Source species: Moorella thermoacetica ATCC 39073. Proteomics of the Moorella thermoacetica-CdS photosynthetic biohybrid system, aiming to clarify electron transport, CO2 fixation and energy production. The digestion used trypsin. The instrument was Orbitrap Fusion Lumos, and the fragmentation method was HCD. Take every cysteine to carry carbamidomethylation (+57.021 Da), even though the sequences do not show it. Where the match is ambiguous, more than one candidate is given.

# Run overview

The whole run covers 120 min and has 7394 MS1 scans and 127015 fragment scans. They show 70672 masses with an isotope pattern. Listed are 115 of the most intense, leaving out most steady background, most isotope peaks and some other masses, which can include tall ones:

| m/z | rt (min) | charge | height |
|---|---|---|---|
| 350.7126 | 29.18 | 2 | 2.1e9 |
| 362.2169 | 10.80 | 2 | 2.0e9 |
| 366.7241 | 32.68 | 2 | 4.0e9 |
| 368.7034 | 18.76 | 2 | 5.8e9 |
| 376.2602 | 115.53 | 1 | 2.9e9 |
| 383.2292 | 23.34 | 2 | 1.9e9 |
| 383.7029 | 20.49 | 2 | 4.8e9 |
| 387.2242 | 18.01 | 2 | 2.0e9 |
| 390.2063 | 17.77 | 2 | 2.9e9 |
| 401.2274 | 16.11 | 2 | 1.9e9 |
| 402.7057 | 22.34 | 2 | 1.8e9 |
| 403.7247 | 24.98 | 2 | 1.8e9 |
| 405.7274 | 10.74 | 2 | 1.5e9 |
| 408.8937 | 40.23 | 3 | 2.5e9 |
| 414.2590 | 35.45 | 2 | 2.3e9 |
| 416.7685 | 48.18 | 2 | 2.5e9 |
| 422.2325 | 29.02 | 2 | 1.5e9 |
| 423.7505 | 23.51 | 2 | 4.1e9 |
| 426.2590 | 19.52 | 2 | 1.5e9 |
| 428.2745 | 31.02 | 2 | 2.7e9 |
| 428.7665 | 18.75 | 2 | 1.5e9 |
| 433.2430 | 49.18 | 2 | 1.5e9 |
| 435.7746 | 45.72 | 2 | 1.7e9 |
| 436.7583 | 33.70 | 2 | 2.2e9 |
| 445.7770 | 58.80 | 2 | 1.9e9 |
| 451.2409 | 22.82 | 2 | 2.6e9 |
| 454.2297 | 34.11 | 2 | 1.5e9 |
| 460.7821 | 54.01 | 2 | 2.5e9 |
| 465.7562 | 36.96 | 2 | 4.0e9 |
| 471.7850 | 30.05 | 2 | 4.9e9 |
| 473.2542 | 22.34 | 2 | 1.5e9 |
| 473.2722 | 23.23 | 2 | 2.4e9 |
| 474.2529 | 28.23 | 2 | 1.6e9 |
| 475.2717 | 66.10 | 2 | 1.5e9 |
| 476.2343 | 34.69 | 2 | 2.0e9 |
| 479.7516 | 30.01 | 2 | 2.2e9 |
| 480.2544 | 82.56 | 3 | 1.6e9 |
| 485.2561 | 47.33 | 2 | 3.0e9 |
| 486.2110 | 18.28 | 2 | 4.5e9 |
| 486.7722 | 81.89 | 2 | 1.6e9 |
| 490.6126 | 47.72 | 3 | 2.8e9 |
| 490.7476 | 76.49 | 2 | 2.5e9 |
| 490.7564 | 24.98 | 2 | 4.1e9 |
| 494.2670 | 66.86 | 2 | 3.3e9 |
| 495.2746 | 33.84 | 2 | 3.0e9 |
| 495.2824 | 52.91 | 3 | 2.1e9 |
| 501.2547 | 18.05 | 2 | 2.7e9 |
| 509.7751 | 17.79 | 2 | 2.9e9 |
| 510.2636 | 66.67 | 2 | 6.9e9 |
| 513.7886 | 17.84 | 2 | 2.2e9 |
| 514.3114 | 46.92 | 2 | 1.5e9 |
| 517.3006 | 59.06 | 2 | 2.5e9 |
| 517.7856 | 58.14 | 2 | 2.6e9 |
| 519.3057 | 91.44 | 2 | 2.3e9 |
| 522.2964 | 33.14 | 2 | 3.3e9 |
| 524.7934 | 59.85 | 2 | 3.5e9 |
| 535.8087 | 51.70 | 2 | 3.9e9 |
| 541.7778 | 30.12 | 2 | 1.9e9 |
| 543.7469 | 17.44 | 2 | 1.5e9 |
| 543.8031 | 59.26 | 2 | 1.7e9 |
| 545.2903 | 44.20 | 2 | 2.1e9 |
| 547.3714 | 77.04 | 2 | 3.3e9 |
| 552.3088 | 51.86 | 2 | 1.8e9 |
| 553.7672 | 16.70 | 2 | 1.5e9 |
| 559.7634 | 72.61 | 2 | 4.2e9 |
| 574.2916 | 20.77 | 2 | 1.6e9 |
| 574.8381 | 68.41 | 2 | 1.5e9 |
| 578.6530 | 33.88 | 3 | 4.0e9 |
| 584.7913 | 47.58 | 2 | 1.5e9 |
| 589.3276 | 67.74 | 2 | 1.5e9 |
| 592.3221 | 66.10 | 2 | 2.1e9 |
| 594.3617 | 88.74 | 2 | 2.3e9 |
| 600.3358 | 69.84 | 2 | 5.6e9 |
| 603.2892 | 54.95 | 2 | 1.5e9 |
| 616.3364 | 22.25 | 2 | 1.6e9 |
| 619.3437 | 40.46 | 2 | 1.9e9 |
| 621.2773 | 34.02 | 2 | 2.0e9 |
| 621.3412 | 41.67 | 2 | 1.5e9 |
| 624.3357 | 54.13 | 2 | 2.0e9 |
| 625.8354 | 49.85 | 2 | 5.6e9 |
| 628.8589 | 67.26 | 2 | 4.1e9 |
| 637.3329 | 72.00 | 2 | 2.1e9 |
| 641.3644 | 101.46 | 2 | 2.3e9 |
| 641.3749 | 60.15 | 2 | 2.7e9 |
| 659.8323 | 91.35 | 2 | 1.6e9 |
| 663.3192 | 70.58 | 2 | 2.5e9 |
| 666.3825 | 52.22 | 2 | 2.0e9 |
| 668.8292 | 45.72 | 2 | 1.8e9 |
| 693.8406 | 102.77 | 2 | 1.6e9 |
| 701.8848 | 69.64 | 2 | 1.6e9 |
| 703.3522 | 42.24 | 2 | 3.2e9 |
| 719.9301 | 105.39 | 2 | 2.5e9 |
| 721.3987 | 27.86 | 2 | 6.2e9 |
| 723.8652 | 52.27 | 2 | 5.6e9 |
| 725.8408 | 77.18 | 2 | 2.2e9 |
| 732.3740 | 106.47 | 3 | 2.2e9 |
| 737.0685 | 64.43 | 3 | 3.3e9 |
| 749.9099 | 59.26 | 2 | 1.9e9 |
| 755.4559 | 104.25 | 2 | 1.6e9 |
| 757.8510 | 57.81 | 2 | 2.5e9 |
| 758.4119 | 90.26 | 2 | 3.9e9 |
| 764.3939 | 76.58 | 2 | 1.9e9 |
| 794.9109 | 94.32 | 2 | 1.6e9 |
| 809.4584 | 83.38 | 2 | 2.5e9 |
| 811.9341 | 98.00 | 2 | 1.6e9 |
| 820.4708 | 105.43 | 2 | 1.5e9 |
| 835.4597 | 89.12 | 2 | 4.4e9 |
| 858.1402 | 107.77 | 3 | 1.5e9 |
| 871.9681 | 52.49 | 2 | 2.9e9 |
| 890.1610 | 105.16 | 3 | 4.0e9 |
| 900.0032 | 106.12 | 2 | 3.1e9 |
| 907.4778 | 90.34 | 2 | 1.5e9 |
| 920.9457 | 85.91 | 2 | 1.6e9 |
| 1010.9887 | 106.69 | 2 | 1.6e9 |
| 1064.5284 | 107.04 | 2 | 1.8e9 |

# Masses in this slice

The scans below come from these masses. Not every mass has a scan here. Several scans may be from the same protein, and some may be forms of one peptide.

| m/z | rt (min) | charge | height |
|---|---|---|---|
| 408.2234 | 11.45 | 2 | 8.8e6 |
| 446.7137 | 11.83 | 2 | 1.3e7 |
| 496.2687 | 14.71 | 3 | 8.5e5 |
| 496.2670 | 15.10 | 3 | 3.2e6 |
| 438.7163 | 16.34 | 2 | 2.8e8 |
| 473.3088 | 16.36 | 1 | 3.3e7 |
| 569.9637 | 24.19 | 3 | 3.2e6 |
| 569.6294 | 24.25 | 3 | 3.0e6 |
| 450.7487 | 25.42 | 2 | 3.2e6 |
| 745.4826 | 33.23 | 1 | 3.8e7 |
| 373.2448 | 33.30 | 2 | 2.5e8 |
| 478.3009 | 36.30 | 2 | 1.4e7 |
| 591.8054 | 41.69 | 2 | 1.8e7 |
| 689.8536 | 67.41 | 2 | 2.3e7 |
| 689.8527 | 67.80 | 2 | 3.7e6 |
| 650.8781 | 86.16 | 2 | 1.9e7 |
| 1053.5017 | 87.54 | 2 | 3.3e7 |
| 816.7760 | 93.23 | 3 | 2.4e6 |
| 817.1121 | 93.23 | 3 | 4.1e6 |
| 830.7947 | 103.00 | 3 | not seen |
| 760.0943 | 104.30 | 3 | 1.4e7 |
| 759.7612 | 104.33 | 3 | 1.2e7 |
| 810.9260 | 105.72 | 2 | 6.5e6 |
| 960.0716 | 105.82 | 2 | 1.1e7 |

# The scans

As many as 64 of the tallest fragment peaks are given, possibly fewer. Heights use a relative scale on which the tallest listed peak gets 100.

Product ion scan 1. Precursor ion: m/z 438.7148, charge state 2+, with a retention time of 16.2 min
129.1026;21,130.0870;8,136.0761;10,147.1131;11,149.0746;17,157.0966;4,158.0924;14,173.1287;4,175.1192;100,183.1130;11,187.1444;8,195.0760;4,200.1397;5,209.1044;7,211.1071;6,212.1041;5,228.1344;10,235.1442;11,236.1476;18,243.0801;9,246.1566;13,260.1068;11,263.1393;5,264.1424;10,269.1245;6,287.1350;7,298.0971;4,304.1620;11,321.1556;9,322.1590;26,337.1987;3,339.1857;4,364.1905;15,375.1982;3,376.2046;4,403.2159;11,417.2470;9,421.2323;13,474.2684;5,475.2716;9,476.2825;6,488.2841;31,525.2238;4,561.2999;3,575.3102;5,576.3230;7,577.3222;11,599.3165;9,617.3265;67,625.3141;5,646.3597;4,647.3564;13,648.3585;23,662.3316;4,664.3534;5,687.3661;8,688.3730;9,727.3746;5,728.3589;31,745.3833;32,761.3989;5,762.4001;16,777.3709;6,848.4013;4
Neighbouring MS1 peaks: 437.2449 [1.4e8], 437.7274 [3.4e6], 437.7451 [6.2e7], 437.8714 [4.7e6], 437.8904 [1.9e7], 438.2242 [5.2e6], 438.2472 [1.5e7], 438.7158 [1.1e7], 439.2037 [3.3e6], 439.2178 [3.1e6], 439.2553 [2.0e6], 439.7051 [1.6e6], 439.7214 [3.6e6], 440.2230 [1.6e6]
Peaks accounted for: {"y1 +R": 175.1192, "y2 +E": 304.1620, "y3 +I": 417.2470, "y4 +A": 488.2841, "y5 +E": 617.3265, "y6 +Q": 745.3833, "b2 +MQ": 260.1068, "y1-NH3": 158.0924, "y2-NH3": 287.1350, "y5-H2O": 599.3165, "y6-H2O": 727.3746, "y6-NH3": 728.3589, "y6-H2O^2+": 364.1905, "b2-NH3": 243.0801}
Assignment: MQEAIER
Conf.: confident, 99%
Source protein: LL-diaminopimelate aminotransferase (dapL, Q2RK33)

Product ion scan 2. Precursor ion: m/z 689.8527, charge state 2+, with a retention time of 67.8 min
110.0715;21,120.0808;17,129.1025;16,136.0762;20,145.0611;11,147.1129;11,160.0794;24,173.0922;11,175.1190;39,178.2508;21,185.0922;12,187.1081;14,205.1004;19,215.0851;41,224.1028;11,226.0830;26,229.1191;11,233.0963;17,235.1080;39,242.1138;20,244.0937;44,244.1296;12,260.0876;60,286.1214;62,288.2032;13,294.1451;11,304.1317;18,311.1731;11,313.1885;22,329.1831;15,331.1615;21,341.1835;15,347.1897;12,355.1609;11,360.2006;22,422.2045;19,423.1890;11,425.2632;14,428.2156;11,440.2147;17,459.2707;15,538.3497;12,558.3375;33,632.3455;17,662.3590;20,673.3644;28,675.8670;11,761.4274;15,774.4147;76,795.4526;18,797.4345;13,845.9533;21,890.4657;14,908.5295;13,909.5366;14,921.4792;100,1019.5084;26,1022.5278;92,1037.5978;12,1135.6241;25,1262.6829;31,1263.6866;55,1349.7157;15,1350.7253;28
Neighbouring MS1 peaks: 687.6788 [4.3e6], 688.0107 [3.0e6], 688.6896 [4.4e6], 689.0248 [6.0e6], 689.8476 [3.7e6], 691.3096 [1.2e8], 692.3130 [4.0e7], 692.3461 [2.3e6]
Peaks accounted for: {"y1 +R": 175.1190, "y3 +GQ": 360.2006, "y4 +V": 459.2707, "y5 +V": 558.3375, "y6 +D": 673.3644, "y7 +T": 774.4147, "y8 +F": 921.4792, "y9 +T": 1022.5278, "y10 +L": 1135.6241, "b2 +EN": 244.0937, "b9": 1019.5084, "b2-H2O": 226.0830, "b4-H2O": 440.2147, "a3": 329.1831, "immonium F": 120.0808}
Assignment: ENLTFTDVVGQR
Conf.: confident, 99%
Source protein: Cell division protein FtsA (Moth_1238, Q2RJ37)

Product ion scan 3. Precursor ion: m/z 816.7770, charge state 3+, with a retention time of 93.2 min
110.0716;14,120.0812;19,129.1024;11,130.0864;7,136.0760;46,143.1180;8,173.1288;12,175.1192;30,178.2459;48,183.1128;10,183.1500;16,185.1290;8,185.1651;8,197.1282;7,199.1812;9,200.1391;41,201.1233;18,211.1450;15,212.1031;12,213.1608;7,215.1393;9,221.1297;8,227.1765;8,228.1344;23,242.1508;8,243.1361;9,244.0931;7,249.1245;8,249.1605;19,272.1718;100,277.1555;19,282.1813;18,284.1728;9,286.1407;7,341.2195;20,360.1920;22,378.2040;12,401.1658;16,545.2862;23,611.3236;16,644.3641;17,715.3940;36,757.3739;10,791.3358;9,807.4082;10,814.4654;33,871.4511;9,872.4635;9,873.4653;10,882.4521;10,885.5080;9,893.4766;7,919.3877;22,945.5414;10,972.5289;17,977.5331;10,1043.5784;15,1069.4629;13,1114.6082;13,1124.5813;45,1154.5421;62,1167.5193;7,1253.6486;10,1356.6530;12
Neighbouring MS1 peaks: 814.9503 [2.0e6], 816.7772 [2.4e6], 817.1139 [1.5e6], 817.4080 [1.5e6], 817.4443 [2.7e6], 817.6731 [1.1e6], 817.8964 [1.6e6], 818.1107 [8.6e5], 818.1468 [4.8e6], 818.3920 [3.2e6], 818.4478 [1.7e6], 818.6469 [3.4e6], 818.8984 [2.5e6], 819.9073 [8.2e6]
Peaks accounted for: {"y1 +R": 175.1192, "y5": 545.2862, "y6 +V": 644.3641, "y7 +A": 715.3940, "y8 +V": 814.4654, "y9 +A": 885.5080, "y10 +S": 972.5289, "y11 +A": 1043.5784, "y12 +A": 1114.6082, "b3 +AGL": 242.1508, "b9": 882.4521, "b11 +LE": 1124.5813, "b12^2+ +P": 611.3236, "b10-H2O": 977.5331, "internal PIA": 282.1813, "internal AVAV": 341.2195, "immonium H": 110.0716}
Assignment: AGLAMHSLTLEPIAASAVAVPAAMR
Conf.: confident, 99%
Source protein: Cell division protein FtsA (Moth_1238, Q2RJ37)

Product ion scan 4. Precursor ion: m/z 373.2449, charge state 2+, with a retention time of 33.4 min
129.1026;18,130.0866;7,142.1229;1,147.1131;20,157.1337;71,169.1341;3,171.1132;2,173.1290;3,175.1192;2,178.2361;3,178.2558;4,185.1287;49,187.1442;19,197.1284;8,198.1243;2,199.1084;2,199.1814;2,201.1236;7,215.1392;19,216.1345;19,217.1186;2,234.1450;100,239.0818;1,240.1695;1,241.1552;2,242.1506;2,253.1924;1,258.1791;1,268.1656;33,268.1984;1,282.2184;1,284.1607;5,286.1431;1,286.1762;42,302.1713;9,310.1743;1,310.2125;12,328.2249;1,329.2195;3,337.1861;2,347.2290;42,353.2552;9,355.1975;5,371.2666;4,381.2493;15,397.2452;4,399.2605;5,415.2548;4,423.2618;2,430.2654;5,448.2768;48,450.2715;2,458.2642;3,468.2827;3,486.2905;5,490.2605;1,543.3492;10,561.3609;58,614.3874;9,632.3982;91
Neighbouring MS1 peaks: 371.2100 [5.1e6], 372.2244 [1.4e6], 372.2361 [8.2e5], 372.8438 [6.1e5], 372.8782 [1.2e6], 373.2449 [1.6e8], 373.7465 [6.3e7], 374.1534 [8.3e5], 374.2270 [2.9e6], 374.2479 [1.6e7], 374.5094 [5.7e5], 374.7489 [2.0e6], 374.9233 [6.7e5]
Peaks accounted for: {"y1 +K": 147.1131, "y2 +S": 234.1450, "y3 +I": 347.2290, "y4 +T": 448.2768, "y5 +L": 561.3609, "y6 +A": 632.3982, "b2 +IA": 185.1287, "b4 +LT": 399.2605, "y1-H2O": 129.1026, "y1-NH3": 130.0866, "y2-H2O": 216.1345, "y2-NH3": 217.1186, "y3-H2O": 329.2195, "y4-H2O": 430.2654, "y5-H2O": 543.3492, "y6-H2O": 614.3874, "b4-H2O": 381.2493, "a2": 157.1337, "a4": 371.2666, "internal IS-CO": 173.1290, "internal LT-CO": 187.1442, "internal LT-H2O": 197.1284, "internal IS": 201.1236, "internal LT": 215.1392, "internal ALT-H2O": 268.1656, "internal TIS-H2O": 284.1607, "internal ALT": 286.1762, "internal TIS": 302.1713, "internal LTI-H2O": 310.2125, "internal LTI": 328.2249, "internal LTIS": 415.2548}
Assignment: IALTISK
Conf.: fairly confident, 95%
Source protein: LL-diaminopimelate aminotransferase (dapL, Q2RK33)

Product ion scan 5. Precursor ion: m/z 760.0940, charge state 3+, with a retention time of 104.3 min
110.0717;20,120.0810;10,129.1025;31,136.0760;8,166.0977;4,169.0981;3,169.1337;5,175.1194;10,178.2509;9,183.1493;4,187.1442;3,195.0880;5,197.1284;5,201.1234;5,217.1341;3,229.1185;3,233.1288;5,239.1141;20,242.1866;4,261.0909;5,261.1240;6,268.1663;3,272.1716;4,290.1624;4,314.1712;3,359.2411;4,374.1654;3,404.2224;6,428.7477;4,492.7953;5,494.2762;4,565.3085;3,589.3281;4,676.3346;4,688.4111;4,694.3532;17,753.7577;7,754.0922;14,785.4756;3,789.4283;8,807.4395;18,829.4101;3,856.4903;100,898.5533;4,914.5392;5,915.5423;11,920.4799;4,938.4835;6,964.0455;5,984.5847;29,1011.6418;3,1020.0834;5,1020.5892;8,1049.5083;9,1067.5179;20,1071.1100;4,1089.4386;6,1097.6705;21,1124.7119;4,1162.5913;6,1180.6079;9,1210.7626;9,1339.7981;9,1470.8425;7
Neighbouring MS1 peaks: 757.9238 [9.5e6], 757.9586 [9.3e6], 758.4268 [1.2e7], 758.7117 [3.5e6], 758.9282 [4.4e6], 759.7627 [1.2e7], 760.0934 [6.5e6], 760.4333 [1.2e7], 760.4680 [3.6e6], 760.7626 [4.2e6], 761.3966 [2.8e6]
Peaks accounted for: {"y1 +R": 175.1194, "y3 +LA": 359.2411, "y5 +TE": 589.3281, "y8 +PAV": 856.4903, "y8^2+": 428.7477, "y9 +K": 984.5847, "y9^2+": 492.7953, "y10 +I": 1097.6705, "y11 +I": 1210.7626, "y12 +E": 1339.7981, "y13 +M": 1470.8425, "y19^2+": 1020.0834, "b2 +HT": 239.1141, "b5 +LAA": 494.2762, "b6 +A": 565.3085, "b7 +E": 694.3532, "b8 +L": 807.4395, "b8^2+": 404.2224, "b9 +M": 938.4835, "b10 +E": 1067.5179, "b11 +I": 1180.6079, "b7-H2O": 676.3346, "b8-H2O": 789.4283, "b9-H2O": 920.4799, "b10-H2O": 1049.5083, "b11-H2O": 1162.5913, "precursor-H2O^3+": 753.7577, "precursor-NH3^3+": 754.0922, "internal PA": 169.0981, "internal VT": 201.1234, "internal IK": 242.1866, "internal ME": 261.0909, "internal PAV": 268.1663, "internal AEL": 314.1712, "immonium H": 110.0717, "y19^2+ 13C": 1020.5892}
Assignment: HTLAAAELMEIIKPAVTELAR via the M+1 peak
Conf.: confident, 99%
Source protein: Cell division protein FtsA (Moth_1238, Q2RJ37)

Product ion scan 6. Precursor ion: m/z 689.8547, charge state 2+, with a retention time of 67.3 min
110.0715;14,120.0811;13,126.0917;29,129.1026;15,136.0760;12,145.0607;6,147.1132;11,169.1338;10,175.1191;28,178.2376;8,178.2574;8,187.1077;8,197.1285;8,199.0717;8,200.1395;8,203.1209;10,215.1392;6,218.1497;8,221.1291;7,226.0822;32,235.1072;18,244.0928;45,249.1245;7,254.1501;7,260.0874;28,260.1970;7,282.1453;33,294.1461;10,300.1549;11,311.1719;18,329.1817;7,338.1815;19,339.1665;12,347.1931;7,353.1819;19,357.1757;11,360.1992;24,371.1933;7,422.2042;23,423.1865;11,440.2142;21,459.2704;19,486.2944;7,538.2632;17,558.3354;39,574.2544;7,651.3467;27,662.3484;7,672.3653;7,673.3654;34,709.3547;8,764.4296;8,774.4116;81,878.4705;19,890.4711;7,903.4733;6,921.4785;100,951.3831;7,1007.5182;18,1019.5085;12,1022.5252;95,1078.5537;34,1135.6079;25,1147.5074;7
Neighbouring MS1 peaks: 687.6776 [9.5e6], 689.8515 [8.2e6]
The same precursor as scan 2. Shared peaks include that scan's y3, y4, y5, y6, y7, y8, y9 and y10.
Peaks accounted for: {"y1 +R": 175.1191, "y3 +GQ": 360.1992, "y4 +V": 459.2704, "y5 +V": 558.3354, "y6 +D": 673.3654, "y7 +T": 774.4116, "y8 +F": 921.4785, "y9 +T": 1022.5252, "y10 +L": 1135.6079, "b2 +EN": 244.0928, "b3 +L": 357.1757, "b9": 1019.5085, "y8-H2O": 903.4733, "b2-H2O": 226.0822, "b3-H2O": 339.1665, "b4-H2O": 440.2142, "a3": 329.1817, "internal LT-H2O": 197.1285, "internal LT": 215.1392, "internal TF-CO": 221.1291, "internal TF": 249.1245, "internal DVVG": 371.1933, "immonium F": 120.0811}
Assignment: ENLTFTDVVGQR
Conf.: confident, 99%
Source protein: Cell division protein FtsA (Moth_1238, Q2RJ37)

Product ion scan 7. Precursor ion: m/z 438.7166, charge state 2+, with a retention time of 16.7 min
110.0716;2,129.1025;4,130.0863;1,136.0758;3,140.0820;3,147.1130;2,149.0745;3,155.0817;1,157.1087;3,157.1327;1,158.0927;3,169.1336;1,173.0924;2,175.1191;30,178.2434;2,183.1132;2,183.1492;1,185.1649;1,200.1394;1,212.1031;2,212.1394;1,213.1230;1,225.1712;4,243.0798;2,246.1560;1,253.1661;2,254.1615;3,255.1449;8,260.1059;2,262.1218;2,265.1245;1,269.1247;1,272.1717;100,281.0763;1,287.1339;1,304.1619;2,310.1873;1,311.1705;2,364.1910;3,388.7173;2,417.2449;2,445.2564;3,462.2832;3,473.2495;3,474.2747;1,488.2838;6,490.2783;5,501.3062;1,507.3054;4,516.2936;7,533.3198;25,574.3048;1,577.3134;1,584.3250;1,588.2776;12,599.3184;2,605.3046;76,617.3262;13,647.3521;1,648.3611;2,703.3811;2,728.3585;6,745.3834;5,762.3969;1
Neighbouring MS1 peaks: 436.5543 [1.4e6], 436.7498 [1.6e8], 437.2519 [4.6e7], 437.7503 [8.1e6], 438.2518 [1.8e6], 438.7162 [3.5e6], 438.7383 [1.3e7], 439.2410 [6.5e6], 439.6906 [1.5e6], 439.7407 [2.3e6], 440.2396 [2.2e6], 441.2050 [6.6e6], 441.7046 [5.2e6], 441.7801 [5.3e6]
The same precursor as scan 1 and at about the same time. Shared peaks include scan 1's b2, y1, y2, y3, y4, y5 and y6.
Peaks accounted for: {"y1 +R": 175.1191, "y2 +E": 304.1619, "y3 +I": 417.2449, "y4 +A": 488.2838, "y5 +E": 617.3262, "y6 +Q": 745.3834, "b2 +MQ": 260.1059, "y1-H2O": 157.1087, "y1-NH3": 158.0927, "y2-NH3": 287.1339, "y5-H2O": 599.3184, "y6-NH3": 728.3585, "y6-H2O^2+": 364.1910, "b2-NH3": 243.0798}
Assignment: MQEAIER
Conf.: confident, 99%
Source protein: LL-diaminopimelate aminotransferase (dapL, Q2RK33)

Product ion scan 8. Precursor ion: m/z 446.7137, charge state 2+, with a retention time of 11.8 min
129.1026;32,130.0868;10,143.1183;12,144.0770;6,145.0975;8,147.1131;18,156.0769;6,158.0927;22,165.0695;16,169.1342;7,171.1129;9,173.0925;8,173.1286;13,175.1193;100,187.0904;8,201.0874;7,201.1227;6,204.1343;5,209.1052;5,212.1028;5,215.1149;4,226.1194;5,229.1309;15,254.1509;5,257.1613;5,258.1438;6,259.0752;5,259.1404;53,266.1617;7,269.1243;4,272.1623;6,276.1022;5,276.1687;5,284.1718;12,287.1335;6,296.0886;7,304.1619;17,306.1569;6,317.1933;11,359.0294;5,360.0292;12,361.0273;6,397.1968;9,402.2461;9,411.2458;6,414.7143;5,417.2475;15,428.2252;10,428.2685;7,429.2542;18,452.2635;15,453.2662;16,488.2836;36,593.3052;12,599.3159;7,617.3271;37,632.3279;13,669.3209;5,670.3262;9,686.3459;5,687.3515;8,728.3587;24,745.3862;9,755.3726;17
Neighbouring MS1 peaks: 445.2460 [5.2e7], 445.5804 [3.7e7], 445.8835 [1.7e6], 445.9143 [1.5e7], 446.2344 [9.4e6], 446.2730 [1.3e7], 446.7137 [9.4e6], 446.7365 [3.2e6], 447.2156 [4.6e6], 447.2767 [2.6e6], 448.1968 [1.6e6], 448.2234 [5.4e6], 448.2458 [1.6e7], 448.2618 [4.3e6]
Compared with scan 7, this peptide measures about 15.99 Da heavier. Shared peaks include scan 7's y1, y2, y3, y4, y5 and y6. Moved by the same mass: scan 7's b2 to 276.1022.
Peaks accounted for: {"y1 +R": 175.1193, "y2 +E": 304.1619, "y3 +I": 417.2475, "y4 +A": 488.2836, "y5 +E": 617.3271, "y6 +Q": 745.3862, "b2 +M[+15.9949]Q": 276.1022, "y1-NH3": 158.0927, "y2-NH3": 287.1335, "y5-H2O": 599.3159, "y6-NH3": 728.3587, "b2-CH4SO": 212.1028, "b2-NH3": 259.0752, "precursor-CH4SO^2+": 414.7143}
Assignment: M[+15.9949]QEAIER
Conf.: confident, 99%
Source protein: LL-diaminopimelate aminotransferase (dapL, Q2RK33)

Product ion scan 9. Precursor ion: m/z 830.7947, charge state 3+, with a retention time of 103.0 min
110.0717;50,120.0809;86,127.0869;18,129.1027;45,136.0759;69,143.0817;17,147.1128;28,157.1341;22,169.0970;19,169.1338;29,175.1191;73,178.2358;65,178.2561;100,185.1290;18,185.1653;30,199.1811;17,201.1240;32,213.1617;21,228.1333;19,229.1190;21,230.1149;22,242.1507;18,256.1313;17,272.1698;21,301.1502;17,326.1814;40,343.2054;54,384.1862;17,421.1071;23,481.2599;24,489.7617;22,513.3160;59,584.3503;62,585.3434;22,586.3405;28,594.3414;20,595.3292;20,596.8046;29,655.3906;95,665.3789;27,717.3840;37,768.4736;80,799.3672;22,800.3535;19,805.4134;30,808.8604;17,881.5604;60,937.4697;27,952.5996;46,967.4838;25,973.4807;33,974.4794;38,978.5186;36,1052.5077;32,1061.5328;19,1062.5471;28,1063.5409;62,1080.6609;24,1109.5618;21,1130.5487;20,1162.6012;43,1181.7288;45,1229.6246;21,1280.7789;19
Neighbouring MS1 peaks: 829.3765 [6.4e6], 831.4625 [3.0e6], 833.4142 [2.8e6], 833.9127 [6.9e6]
Peaks accounted for: {"y1 +R": 175.1191, "y3 +PA": 343.2054, "y5 +GI": 513.3160, "y6 +A": 584.3503, "y7 +A": 655.3906, "y8 +L": 768.4736, "y9 +L": 881.5604, "y10 +A": 952.5996, "y11 +Q": 1080.6609, "y13 +VT": 1280.7789, "b4": 481.2599, "b5 +L": 594.3414, "b6 +A": 665.3789, "b9 +GQQ": 978.5186, "b9^2+": 489.7617, "b10 +M": 1109.5618, "b15^2+": 805.4134, "y3-NH3": 326.1814, "b11-H2O^2+": 596.8046, "a2": 169.1338, "internal AA": 143.0817, "internal LA-CO": 157.1341, "internal PA": 169.0970, "internal LA": 185.1290, "internal TV": 201.1240, "internal TQ": 230.1149, "internal LAG": 242.1507, "internal TQA": 301.1502, "immonium H": 110.0717, "immonium F": 120.0809}
Assignment: PVHFLAGQQMTVTQALLAAGIPAR
Conf.: confident, 99%
Source protein: Cell division protein FtsA (Moth_1238, Q2RJ37)

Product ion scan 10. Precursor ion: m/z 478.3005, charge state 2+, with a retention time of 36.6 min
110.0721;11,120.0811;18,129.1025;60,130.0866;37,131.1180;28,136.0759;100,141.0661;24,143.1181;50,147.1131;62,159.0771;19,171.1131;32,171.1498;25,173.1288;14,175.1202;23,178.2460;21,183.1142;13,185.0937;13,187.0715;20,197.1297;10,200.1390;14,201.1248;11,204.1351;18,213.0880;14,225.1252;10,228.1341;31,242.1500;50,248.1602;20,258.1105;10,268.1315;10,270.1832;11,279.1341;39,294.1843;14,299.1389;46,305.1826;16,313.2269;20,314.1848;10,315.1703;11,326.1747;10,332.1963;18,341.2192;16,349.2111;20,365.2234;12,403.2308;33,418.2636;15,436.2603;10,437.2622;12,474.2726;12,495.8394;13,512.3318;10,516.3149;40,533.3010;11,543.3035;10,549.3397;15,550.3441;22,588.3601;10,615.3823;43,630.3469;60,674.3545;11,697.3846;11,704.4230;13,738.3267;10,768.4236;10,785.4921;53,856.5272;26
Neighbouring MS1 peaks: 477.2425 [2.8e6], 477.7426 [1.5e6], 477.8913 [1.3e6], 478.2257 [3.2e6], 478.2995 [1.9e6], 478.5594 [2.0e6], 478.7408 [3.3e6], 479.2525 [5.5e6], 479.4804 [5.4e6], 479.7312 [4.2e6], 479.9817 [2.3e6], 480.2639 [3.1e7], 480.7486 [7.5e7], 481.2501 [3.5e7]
Peaks accounted for: {"y1 +K": 147.1131, "y2 +G": 204.1351, "y3 +Q": 332.1963, "y4 +A": 403.2308, "y5 +L": 516.3149, "y6 +V": 615.3823, "y8 +GL": 785.4921, "y9 +A": 856.5272, "b2 +VA": 171.1131, "b3 +G": 228.1341, "b4 +L": 341.2192, "y1-H2O": 129.1025, "y1-NH3": 130.0866, "y3-H2O": 314.1848, "y3-NH3": 315.1703, "a2": 143.1181, "a3": 200.1390, "a4": 313.2269, "internal AGL": 242.1500, "internal GLV": 270.1832}
Assignment: VAGLVLAQGK
Conf.: confident, 99%
Source protein: Cell division protein FtsA (Moth_1238, Q2RJ37)

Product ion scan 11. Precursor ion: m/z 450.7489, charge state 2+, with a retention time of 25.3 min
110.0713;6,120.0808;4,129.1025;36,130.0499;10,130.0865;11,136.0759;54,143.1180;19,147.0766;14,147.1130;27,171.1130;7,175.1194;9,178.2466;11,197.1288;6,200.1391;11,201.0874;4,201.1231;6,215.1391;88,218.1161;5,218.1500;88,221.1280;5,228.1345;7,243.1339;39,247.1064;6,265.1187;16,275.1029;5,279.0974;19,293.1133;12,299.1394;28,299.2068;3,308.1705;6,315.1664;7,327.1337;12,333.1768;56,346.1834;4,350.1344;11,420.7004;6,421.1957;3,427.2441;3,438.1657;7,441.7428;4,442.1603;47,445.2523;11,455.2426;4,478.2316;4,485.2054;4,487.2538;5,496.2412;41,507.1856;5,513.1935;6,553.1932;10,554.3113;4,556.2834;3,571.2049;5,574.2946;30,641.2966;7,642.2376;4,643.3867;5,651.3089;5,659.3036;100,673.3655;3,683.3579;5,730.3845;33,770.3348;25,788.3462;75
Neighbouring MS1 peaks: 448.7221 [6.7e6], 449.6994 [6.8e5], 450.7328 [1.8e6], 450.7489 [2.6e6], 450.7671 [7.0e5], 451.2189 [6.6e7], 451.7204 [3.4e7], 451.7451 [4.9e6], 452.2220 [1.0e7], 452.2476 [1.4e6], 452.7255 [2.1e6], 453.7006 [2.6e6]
Peaks accounted for: {"y1 +R": 175.1194, "y3 +NG": 346.1834, "y4 +V": 445.2523, "y5 +E": 574.2946, "y6 +V": 673.3655, "y7 +G": 730.3845, "b2 +GL": 171.1130, "b3 +G": 228.1345, "y4-H2O": 427.2441, "y5-H2O": 556.2834, "a2": 143.1180, "a3": 200.1391, "precursor-H2O^2+": 441.7428}
Assignment: GLGVEVNGR
Conf.: fairly confident, 90%
Source protein: Cell division protein FtsA (Moth_1238, Q2RJ37)
Likely also present: IEYYDAK, 2+, precursor 451.22. Ions: y1 147.1130, y2 218.1500, b2 243.1339, y3 333.1768, y4 496.2412, y5 659.3036, y6 788.3462

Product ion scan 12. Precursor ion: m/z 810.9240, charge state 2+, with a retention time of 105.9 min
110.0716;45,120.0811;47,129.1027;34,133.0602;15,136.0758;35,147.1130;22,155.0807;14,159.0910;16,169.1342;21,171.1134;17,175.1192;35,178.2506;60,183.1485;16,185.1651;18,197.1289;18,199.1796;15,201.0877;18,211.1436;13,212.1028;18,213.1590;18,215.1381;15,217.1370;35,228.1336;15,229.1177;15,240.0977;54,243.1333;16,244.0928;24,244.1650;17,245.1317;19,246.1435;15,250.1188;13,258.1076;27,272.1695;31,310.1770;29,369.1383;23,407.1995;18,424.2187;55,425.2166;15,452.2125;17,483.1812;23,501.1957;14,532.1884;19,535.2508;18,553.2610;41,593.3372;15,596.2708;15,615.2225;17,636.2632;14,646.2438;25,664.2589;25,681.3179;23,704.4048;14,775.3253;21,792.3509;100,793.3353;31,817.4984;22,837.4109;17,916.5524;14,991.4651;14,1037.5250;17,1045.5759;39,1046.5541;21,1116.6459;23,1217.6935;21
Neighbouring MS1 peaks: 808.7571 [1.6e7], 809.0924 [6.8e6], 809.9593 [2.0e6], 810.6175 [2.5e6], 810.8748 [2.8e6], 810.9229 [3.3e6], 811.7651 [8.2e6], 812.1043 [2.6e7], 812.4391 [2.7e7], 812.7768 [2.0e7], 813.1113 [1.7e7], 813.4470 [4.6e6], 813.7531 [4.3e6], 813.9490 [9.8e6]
Peaks accounted for: {"y1 +R": 175.1192, "y2 +P": 272.1695, "y6": 704.4048, "y7 +I": 817.4984, "y8 +V": 916.5524, "y10 +AE": 1116.6459, "y11 +T": 1217.6935, "immonium F": 120.0811}
Assignment: GQSMTAEVIATFLPR
Conf.: fairly confident, 90%
Source protein: Cell division protein FtsA (Moth_1238, Q2RJ37)

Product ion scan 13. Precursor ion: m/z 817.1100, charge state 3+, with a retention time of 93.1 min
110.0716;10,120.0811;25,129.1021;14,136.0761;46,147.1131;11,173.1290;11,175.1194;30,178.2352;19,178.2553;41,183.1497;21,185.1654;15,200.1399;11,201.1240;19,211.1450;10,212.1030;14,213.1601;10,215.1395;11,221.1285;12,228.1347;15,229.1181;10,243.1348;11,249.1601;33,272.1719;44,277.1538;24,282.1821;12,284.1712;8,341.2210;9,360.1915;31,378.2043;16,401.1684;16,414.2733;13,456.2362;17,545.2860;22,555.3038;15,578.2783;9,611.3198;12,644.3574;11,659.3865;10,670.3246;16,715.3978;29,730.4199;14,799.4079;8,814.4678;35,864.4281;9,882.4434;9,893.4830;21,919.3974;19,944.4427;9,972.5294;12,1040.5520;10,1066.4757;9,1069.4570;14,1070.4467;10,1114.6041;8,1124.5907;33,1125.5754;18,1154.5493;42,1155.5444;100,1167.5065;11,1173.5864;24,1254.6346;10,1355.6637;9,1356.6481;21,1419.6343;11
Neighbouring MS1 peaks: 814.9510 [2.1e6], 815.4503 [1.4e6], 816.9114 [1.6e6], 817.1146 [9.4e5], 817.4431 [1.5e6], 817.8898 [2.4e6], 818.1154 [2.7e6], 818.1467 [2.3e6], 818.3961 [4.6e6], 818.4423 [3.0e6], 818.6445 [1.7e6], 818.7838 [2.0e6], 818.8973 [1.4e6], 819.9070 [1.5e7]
Peaks accounted for: {"y1 +R": 175.1194, "y5": 545.2860, "y6 +V": 644.3574, "y7 +A": 715.3978, "y8 +V": 814.4678, "y10 +SA": 972.5294, "y12 +AA": 1114.6041, "b9": 882.4434, "b11 +LE": 1124.5907, "b12^2+ +P": 611.3198, "b9-H2O": 864.4281, "immonium H": 110.0716}
Assignment: AGLAMHSLTLEPIAASAVAVPAAMR via the M+1 peak
Conf.: fairly confident, 90%
Source protein: Cell division protein FtsA (Moth_1238, Q2RJ37)

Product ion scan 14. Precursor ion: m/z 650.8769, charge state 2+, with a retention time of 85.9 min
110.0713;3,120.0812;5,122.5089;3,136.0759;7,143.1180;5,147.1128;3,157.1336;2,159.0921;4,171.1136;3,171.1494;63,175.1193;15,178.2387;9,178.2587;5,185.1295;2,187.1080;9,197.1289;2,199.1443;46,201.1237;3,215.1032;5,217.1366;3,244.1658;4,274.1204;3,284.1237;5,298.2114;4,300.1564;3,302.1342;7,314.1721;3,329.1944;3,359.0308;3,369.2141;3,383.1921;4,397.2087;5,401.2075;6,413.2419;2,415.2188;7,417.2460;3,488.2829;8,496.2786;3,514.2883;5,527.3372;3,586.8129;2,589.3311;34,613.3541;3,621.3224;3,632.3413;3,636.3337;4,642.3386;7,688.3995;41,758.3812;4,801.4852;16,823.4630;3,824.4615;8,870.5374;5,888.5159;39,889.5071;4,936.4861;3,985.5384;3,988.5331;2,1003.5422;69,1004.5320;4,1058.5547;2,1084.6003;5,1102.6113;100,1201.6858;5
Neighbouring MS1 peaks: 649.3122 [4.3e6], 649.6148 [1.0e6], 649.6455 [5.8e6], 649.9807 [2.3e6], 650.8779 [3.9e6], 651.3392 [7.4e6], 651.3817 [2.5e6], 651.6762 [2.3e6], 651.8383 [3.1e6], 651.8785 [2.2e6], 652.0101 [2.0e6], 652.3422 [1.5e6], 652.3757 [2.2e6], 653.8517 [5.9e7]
Peaks accounted for: {"y1 +R": 175.1193, "y3 +LE": 417.2460, "y4 +A": 488.2829, "y5 +T": 589.3311, "y6 +V": 688.3995, "y7 +L": 801.4852, "y8 +S": 888.5159, "y9 +D": 1003.5422, "y10 +V": 1102.6113, "y11 +V": 1201.6858, "b2 +VV": 199.1443, "b3 +V": 298.2114, "b4 +D": 413.2419, "b6 +SL": 613.3541, "y9-H2O": 985.5384, "y10-H2O": 1084.6003, "a2": 171.1494, "internal AL-CO": 157.1336, "internal AL": 185.1295, "internal VD-CO": 187.1080, "internal SL": 201.1237, "internal VD": 215.1032, "internal VDS-H2O": 284.1237, "internal VDS": 302.1342, "internal VVD": 314.1721, "internal VDSL": 415.2188}
Assignment: VVVDSLVTALER
Conf.: confident, 99%
Source protein: Cell division protein FtsA (Moth_1238, Q2RJ37)

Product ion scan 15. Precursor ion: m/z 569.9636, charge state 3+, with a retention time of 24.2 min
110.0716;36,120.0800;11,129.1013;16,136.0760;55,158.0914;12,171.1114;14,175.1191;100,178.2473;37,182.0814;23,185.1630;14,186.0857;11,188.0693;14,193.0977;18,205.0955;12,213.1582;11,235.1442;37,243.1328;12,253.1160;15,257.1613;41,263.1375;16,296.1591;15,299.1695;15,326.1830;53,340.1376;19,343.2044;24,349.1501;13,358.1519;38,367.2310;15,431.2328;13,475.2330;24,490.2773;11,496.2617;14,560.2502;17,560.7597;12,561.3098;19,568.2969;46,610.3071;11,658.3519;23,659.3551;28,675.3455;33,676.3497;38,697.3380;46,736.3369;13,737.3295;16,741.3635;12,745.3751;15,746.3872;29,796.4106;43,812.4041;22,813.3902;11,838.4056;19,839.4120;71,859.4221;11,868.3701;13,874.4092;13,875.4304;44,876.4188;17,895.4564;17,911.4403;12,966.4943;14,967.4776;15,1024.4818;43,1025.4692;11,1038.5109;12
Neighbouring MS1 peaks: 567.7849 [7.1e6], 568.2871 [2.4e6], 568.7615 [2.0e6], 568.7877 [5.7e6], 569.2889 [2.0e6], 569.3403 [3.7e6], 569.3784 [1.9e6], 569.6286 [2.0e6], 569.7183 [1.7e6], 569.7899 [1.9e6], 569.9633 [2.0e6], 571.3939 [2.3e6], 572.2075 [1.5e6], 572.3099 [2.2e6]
Peaks accounted for: {"y1 +R": 175.1191, "y3 +QQ": 431.2328, "y4 +H": 568.2969, "y5 +E": 697.3380, "y6 +V": 796.4106, "b3 +GYH": 358.1519, "b7": 741.3635, "b8 +A": 812.4041, "y1-NH3": 158.0914, "y11-NH3^2+": 610.3071, "b3-H2O": 340.1376, "a2": 193.0977, "immonium H": 110.0716, "immonium Y": 136.0760}
Assignment: GYHIQAAAVVEHQQR via the M+1 peak
Conf.: confident, 99%
Source protein: Cell division protein FtsA (Moth_1238, Q2RJ37)

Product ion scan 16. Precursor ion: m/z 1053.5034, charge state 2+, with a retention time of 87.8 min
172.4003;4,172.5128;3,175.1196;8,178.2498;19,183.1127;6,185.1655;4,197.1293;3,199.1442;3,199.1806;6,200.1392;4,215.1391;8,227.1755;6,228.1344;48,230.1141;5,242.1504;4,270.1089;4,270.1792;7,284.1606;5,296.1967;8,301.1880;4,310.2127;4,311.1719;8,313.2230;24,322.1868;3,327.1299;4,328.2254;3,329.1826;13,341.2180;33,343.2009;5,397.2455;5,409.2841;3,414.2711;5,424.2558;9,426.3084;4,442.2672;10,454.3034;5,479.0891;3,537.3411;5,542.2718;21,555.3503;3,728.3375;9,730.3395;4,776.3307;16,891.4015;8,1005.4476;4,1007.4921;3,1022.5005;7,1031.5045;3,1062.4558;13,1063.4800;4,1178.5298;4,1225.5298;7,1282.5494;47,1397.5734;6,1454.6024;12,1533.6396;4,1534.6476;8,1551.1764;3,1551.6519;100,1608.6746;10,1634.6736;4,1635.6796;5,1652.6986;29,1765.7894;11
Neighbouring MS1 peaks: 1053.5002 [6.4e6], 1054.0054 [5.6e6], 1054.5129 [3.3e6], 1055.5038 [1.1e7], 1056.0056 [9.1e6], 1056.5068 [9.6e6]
Peaks accounted for: {"y1 +R": 175.1196, "y2 +F": 322.1868, "y4 +GY": 542.2718, "y6 +GE": 728.3375, "y7 +Y": 891.4015, "y8 +N": 1005.4476, "y9 +G": 1062.4558, "y10 +Y": 1225.5298, "y11 +G": 1282.5494, "y12 +N[+0.9840]": 1397.5734, "y13 +G": 1454.6024, "y14 +P": 1551.6519, "y14^2+": 776.3307, "y15 +T": 1652.6986, "y16 +I": 1765.7894, "b3 +AGV": 228.1344, "b4 +I": 341.2180, "b5 +I": 454.3034, "b6 +T": 555.3503, "y14-H2O": 1533.6396, "y15-H2O": 1634.6736, "y15-NH3": 1635.6796, "b6-H2O": 537.3411, "a3": 200.1392, "a4": 313.2230, "a5": 426.3084, "internal IT-H2O": 197.1293, "internal II-CO": 199.1806, "internal IT": 215.1391, "internal II": 227.1755, "internal PGN[+0.9840]": 270.1089, "internal GVI": 270.1792, "internal IIT-H2O": 310.2127, "internal PGN[+0.9840]G": 327.1299, "internal IIT": 328.2254, "y14-H2O 13C": 1534.6476}
Assignment: AGVIITPGN[+0.9840]GYGNYGEGYFR
Conf.: confident, 99%
Source protein: LL-diaminopimelate aminotransferase (dapL, Q2RK33)

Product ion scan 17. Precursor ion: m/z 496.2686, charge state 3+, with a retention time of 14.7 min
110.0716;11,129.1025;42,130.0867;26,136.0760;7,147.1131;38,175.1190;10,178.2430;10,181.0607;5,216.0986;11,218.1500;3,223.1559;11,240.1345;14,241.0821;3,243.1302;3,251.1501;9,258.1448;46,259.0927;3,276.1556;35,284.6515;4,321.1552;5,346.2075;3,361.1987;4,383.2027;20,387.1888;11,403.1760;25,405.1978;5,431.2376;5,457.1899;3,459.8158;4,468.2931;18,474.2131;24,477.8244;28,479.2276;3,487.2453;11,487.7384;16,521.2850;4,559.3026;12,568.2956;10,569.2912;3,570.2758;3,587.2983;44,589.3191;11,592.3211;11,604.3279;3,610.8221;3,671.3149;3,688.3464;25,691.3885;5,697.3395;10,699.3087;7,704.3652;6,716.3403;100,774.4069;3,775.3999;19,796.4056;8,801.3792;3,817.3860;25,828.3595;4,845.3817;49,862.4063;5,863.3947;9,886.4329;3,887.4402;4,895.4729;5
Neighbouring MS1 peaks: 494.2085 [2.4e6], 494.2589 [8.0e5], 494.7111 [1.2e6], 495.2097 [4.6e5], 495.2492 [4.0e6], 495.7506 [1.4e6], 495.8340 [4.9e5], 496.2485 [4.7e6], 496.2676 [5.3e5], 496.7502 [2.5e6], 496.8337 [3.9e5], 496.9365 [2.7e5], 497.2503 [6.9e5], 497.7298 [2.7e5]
Peaks accounted for: {"y1 +R": 175.1190, "y3 +QQ": 431.2376, "y4 +H": 568.2956, "y4^2+": 284.6515, "y5 +E": 697.3395, "y6 +V": 796.4056, "y7 +V": 895.4729, "b2 +HI": 251.1501, "b5 +QAA": 521.2850, "b6 +A": 592.3211, "b7 +V": 691.3885, "b3-H2O": 361.1987, "a2": 223.1559, "immonium H": 110.0716}
Assignment: HIQAAAVVEHQQR
Conf.: fairly confident, 90%
Source protein: Cell division protein FtsA (Moth_1238, Q2RJ37)

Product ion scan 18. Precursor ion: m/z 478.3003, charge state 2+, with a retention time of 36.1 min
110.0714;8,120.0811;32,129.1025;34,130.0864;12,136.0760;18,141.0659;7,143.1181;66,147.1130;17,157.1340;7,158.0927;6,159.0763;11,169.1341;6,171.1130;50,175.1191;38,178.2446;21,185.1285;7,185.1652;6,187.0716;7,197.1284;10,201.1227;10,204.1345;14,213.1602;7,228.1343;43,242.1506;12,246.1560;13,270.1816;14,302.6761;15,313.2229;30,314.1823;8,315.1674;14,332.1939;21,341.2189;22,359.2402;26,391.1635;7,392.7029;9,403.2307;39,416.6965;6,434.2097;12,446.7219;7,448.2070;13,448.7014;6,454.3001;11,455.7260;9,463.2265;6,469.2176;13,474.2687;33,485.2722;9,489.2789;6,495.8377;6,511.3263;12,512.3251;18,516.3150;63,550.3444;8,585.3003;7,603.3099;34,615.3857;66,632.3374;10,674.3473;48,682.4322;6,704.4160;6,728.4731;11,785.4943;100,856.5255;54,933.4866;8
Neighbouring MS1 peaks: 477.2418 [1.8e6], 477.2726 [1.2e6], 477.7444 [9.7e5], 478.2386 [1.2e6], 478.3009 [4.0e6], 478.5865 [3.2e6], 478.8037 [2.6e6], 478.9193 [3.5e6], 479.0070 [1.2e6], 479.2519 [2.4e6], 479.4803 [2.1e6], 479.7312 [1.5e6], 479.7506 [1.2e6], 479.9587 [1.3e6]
The same precursor as scan 10. Recurring here: that scan's y1, y2, y3, y4, y5, y6, y8 and y9.
Peaks accounted for: {"y1 +K": 147.1130, "y2 +G": 204.1345, "y3 +Q": 332.1939, "y4 +A": 403.2307, "y5 +L": 516.3150, "y6 +V": 615.3857, "y7 +L": 728.4731, "y8 +G": 785.4943, "y9 +A": 856.5255, "b2 +VA": 171.1130, "b3 +G": 228.1343, "b4 +L": 341.2189, "y1-H2O": 129.1025, "y1-NH3": 130.0864, "y3-H2O": 314.1823, "y3-NH3": 315.1674, "a2": 143.1181, "a4": 313.2229, "internal LA-CO": 157.1340, "internal LA": 185.1285, "internal LV-CO": 185.1652, "internal LV": 213.1602, "internal AGL": 242.1506, "internal GLV": 270.1816}
Assignment: VAGLVLAQGK
Conf.: confident, 99%
Source protein: Cell division protein FtsA (Moth_1238, Q2RJ37)

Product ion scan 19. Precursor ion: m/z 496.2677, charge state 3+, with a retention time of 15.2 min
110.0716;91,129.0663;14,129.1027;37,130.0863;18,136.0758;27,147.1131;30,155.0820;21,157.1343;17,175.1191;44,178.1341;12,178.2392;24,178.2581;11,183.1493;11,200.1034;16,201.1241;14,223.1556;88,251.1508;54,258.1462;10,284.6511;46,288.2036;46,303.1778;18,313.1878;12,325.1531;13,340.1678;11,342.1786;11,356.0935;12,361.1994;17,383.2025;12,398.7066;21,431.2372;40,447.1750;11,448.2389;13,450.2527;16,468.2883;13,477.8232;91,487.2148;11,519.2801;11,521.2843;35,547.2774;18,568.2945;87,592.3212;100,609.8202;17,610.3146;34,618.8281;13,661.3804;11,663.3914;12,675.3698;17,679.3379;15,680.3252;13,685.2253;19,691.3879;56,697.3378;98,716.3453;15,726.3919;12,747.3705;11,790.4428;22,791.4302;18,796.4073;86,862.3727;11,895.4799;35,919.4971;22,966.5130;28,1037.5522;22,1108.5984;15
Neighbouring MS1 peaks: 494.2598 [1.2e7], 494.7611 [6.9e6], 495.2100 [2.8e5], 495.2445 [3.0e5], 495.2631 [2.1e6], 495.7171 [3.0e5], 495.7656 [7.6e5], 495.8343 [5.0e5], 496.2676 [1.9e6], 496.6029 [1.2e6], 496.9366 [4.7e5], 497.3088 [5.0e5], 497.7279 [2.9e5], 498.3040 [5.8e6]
Same precursor as scan 17 and at about the same time. The peaks in common include that scan's b7, y1, y3, y4, y4^2+, y5, y6 and y7.
Peaks accounted for: {"y1 +R": 175.1191, "y2 +Q": 303.1778, "y3 +Q": 431.2372, "y4 +H": 568.2945, "y4^2+": 284.6511, "y5 +E": 697.3378, "y6 +V": 796.4073, "y6^2+": 398.7066, "y7 +V": 895.4799, "y7^2+": 448.2389, "y8 +A": 966.5130, "y9 +A": 1037.5522, "y9^2+": 519.2801, "y10 +A": 1108.5984, "y11^2+ +Q": 618.8281, "y12^2+ +I": 675.3698, "b2 +HI": 251.1508, "b4 +QA": 450.2527, "b5 +A": 521.2843, "b6 +A": 592.3212, "b7 +V": 691.3879, "b9 +VE": 919.4971, "y5-H2O^2+": 340.1678, "y11-H2O^2+": 609.8202, "y11-NH3^2+": 610.3146, "b3-H2O": 361.1994, "a2": 223.1556, "a7": 663.3914, "internal QA": 200.1034, "internal IQA": 313.1878, "internal QAAA": 342.1786, "immonium H": 110.0716}
Assignment: HIQAAAVVEHQQR
Conf.: confident, 99%
Source protein: Cell division protein FtsA (Moth_1238, Q2RJ37)

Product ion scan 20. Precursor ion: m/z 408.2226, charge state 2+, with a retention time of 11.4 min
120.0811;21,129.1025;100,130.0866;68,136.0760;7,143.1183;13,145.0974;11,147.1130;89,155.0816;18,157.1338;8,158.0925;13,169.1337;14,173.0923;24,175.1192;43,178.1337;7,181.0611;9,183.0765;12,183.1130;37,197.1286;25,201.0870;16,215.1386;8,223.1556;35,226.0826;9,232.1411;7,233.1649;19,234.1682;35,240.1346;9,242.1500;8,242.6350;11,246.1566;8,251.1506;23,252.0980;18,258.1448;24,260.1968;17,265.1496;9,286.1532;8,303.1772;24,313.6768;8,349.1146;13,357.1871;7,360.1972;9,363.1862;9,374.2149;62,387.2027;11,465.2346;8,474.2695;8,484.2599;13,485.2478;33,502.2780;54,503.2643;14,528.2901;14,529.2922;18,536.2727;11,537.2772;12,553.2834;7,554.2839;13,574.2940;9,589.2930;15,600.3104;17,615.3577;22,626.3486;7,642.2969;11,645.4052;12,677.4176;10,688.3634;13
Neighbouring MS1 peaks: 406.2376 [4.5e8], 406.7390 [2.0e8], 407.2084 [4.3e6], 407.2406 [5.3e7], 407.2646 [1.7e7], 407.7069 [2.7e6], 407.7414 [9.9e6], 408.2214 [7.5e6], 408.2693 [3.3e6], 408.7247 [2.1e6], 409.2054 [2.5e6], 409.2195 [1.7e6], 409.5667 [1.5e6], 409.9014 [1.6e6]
Peaks accounted for: {"y1 +R": 175.1192, "y2 +G": 232.1411, "y3 +A": 303.1772, "y4 +A": 374.2149, "y7 +AVA": 615.3577, "b2 +EA": 201.0870, "y1-NH3": 158.0925, "y3-NH3": 286.1532, "y4-NH3": 357.1871, "b2-H2O": 183.0765, "a2": 173.0923}
Assignment: EAAVAAAGR
Conf.: leaning, 70%
Runners-up: something unlisted (doubtful, 30%)
Source protein: Cell division protein FtsA (Moth_1238, Q2RJ37), if the peptide is right

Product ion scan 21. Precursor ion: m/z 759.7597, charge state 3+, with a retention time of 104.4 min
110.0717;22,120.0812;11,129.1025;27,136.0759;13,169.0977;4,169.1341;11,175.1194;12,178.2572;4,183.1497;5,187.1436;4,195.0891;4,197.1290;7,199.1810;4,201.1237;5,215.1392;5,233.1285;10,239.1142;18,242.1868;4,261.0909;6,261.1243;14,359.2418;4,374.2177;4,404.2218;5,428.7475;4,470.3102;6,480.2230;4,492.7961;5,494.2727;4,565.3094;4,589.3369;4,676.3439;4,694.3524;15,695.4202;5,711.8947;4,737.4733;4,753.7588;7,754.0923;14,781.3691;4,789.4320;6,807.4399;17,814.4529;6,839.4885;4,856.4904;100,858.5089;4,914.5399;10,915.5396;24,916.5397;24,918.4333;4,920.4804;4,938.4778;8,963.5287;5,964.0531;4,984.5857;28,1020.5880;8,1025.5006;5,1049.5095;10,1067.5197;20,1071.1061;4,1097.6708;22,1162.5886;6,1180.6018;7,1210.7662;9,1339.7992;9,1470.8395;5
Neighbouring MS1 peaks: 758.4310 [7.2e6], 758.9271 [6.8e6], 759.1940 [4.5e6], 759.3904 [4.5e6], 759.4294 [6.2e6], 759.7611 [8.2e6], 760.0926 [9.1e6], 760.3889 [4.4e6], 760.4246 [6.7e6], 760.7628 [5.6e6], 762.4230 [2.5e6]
Peaks accounted for: {"y1 +R": 175.1194, "y3 +LA": 359.2418, "y5 +TE": 589.3369, "y8 +PAV": 856.4904, "y8^2+": 428.7475, "y9 +K": 984.5857, "y9^2+": 492.7961, "y10 +I": 1097.6708, "y12 +EI": 1339.7992, "y13 +M": 1470.8395, "b2 +HT": 239.1142, "b5 +LAA": 494.2727, "b6 +A": 565.3094, "b7 +E": 694.3524, "b8 +L": 807.4399, "b8^2+": 404.2218, "b9 +M": 938.4778, "b10 +E": 1067.5197, "b11 +I": 1180.6018, "b7-H2O": 676.3439, "b8-H2O": 789.4320, "b10-H2O": 1049.5095, "b11-H2O": 1162.5886, "precursor-H2O^3+": 753.7588, "precursor-NH3^3+": 754.0923, "internal PA": 169.0977, "internal TL-CO": 187.1436, "internal TL-H2O": 197.1290, "internal VT": 201.1237, "internal TL": 215.1392, "internal IK": 242.1868, "internal ME": 261.0909, "immonium H": 110.0717}
Assignment: HTLAAAELMEIIKPAVTELAR
Conf.: confident, 99%
Source protein: Cell division protein FtsA (Moth_1238, Q2RJ37)

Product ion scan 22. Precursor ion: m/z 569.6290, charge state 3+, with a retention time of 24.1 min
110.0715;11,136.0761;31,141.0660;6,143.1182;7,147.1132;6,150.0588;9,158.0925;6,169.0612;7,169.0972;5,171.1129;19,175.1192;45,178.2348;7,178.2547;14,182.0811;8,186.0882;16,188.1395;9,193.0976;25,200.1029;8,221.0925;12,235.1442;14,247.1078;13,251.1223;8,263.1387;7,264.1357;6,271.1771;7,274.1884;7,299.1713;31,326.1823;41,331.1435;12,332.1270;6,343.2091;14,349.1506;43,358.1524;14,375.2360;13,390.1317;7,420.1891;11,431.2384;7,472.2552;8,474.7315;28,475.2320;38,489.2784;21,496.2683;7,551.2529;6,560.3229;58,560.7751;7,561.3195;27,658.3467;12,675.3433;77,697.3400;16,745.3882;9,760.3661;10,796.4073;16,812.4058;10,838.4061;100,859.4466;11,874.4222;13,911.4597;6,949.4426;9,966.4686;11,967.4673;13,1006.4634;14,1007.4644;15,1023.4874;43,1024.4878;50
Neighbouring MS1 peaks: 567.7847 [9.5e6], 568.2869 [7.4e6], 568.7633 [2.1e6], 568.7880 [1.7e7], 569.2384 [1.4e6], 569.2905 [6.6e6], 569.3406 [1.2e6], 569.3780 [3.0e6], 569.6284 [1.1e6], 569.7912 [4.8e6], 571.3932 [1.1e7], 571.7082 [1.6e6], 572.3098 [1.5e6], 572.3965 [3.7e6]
Against scan 17, the neutral mass is about 220.08 Da heavier. Shared peaks include that scan's y1, y3, y5 and y6. Moved by the same mass: that scan's b6 to 812.4058 (b8 here).
Peaks accounted for: {"y1 +R": 175.1192, "y3 +QQ": 431.2384, "y5 +EH": 697.3400, "y6 +V": 796.4073, "y13^3+": 496.2683, "b2 +GY": 221.0925, "b3 +H": 358.1524, "b8": 812.4058, "y1-NH3": 158.0925, "a2": 193.0976, "immonium H": 110.0715, "immonium Y": 136.0761}
Assignment: GYHIQAAAVVEHQQR
Conf.: confident, 99%
Source protein: Cell division protein FtsA (Moth_1238, Q2RJ37)
Likely also present: LGQYDANTVR, 2+, precursor 568.79. Ions: b2 171.1129, y2 274.1884, b3 299.1713, y3 375.2360, y4 489.2784, y6 675.3433, y7 838.4061, y8 966.4686, y9 1023.4874

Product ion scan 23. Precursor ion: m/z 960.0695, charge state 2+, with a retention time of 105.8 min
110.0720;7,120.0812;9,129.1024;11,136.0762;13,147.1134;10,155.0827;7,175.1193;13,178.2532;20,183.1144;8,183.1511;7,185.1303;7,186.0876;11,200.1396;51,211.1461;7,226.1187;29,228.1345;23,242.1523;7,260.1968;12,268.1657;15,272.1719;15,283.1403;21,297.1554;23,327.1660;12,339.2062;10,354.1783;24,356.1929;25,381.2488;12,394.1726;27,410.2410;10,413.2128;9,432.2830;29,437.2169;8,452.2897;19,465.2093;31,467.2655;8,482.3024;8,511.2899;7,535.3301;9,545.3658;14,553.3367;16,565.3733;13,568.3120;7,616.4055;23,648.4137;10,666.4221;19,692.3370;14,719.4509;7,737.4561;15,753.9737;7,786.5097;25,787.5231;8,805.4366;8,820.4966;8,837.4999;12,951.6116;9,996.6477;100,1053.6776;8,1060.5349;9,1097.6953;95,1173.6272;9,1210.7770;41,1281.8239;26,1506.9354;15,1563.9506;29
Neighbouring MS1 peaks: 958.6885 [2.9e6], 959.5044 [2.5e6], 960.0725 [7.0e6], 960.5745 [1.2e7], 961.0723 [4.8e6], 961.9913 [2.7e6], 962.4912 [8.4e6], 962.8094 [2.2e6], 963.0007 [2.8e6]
Peaks accounted for: {"y1 +K": 147.1134, "y2 +L": 260.1968, "y4 +TA": 432.2830, "y5 +I": 545.3658, "y6 +A": 616.4055, "y8 +GI": 786.5097, "y10 +PI": 996.6477, "y11 +T": 1097.6953, "y12 +I": 1210.7770, "y13 +A": 1281.8239, "y15 +PQ": 1506.9354, "y15^2+": 753.9737, "y16 +G": 1563.9506, "b2 +NL": 228.1345, "b3 +Q": 356.1929, "b4 +G": 413.2128, "y1-H2O": 129.1024, "y17-H2O^2+": 837.4999, "b7-NH3": 692.3370, "b12-NH3": 1173.6272, "a2": 200.1396, "internal GP": 155.0827, "internal PI-CO": 183.1511, "internal AI": 185.1303, "internal QG": 186.0876, "internal PI": 211.1461, "internal PQ": 226.1187, "internal LQ": 242.1523, "internal PIG": 268.1657, "internal QGP": 283.1403, "internal PQA": 297.1554, "internal GPQA": 354.1783, "internal PIGI": 381.2488, "internal PQAI": 410.2410, "internal PIGIA": 452.2897, "internal PQAIT": 511.2899, "internal PIGIAI": 565.3733}
Assignment: NLQGPQAITPIGIAITALK
Conf.: confident, 99%
Source protein: Cell division protein FtsA (Moth_1238, Q2RJ37)

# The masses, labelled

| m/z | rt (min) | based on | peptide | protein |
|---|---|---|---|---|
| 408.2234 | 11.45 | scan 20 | EAAVAAAGR (uncertain) | Cell division protein FtsA (Q2RJ37), if the peptide is right |
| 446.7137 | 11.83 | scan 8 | M[+15.9949]QEAIER | dapL |
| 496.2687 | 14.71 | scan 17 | HIQAAAVVEHQQR | Cell division protein FtsA (Q2RJ37) |
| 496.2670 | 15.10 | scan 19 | HIQAAAVVEHQQR | Cell division protein FtsA (Q2RJ37) |
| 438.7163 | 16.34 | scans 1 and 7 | MQEAIER | dapL |
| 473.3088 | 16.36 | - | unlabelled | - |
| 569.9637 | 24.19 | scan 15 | GYHIQAAAVVEHQQR via the M+1 peak | Cell division protein FtsA (Q2RJ37) |
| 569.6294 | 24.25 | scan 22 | GYHIQAAAVVEHQQR | Cell division protein FtsA (Q2RJ37) |
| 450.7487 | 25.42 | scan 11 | GLGVEVNGR | Cell division protein FtsA (Q2RJ37) |
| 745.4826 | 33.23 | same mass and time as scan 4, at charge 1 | IALTISK | dapL |
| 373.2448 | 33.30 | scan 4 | IALTISK | dapL |
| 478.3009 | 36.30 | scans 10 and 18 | VAGLVLAQGK | Cell division protein FtsA (Q2RJ37) |
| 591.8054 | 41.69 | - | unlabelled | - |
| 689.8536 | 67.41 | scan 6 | ENLTFTDVVGQR | Cell division protein FtsA (Q2RJ37) |
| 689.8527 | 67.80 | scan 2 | ENLTFTDVVGQR | Cell division protein FtsA (Q2RJ37) |
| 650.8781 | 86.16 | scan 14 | VVVDSLVTALER | Cell division protein FtsA (Q2RJ37) |
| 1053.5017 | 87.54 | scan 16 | AGVIITPGN[+0.9840]GYGNYGEGYFR | dapL |
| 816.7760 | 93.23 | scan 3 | AGLAMHSLTLEPIAASAVAVPAAMR | Cell division protein FtsA (Q2RJ37) |
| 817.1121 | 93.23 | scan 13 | AGLAMHSLTLEPIAASAVAVPAAMR via the M+1 peak | Cell division protein FtsA (Q2RJ37) |
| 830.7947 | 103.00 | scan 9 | PVHFLAGQQMTVTQALLAAGIPAR | Cell division protein FtsA (Q2RJ37) |
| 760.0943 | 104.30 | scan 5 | HTLAAAELMEIIKPAVTELAR via the M+1 peak | Cell division protein FtsA (Q2RJ37) |
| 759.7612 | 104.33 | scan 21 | HTLAAAELMEIIKPAVTELAR | Cell division protein FtsA (Q2RJ37) |
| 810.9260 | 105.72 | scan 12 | GQSMTAEVIATFLPR | Cell division protein FtsA (Q2RJ37) |
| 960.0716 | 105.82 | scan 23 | NLQGPQAITPIGIAITALK | Cell division protein FtsA (Q2RJ37) |

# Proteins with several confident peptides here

- Scans 1, 4, 7, 8 and 16: 3 peptides of LL-diaminopimelate aminotransferase (dapL, Q2RK33). These scans cover residues 345-371 and 374-380 of its 390 residues.
- Scans 2, 3, 5, 6, 9, 10, 11, 12, 13, 14, 15, 17, 18, 19, 21, 22 and 23: 11 peptides of Cell division protein FtsA (Moth_1238, Q2RJ37). These scans cover residues 15-24, 26-40, 156-207, 270-302, 362-380, 395-418 and 427-435 of its 647 residues. Scan 20 may belong here too.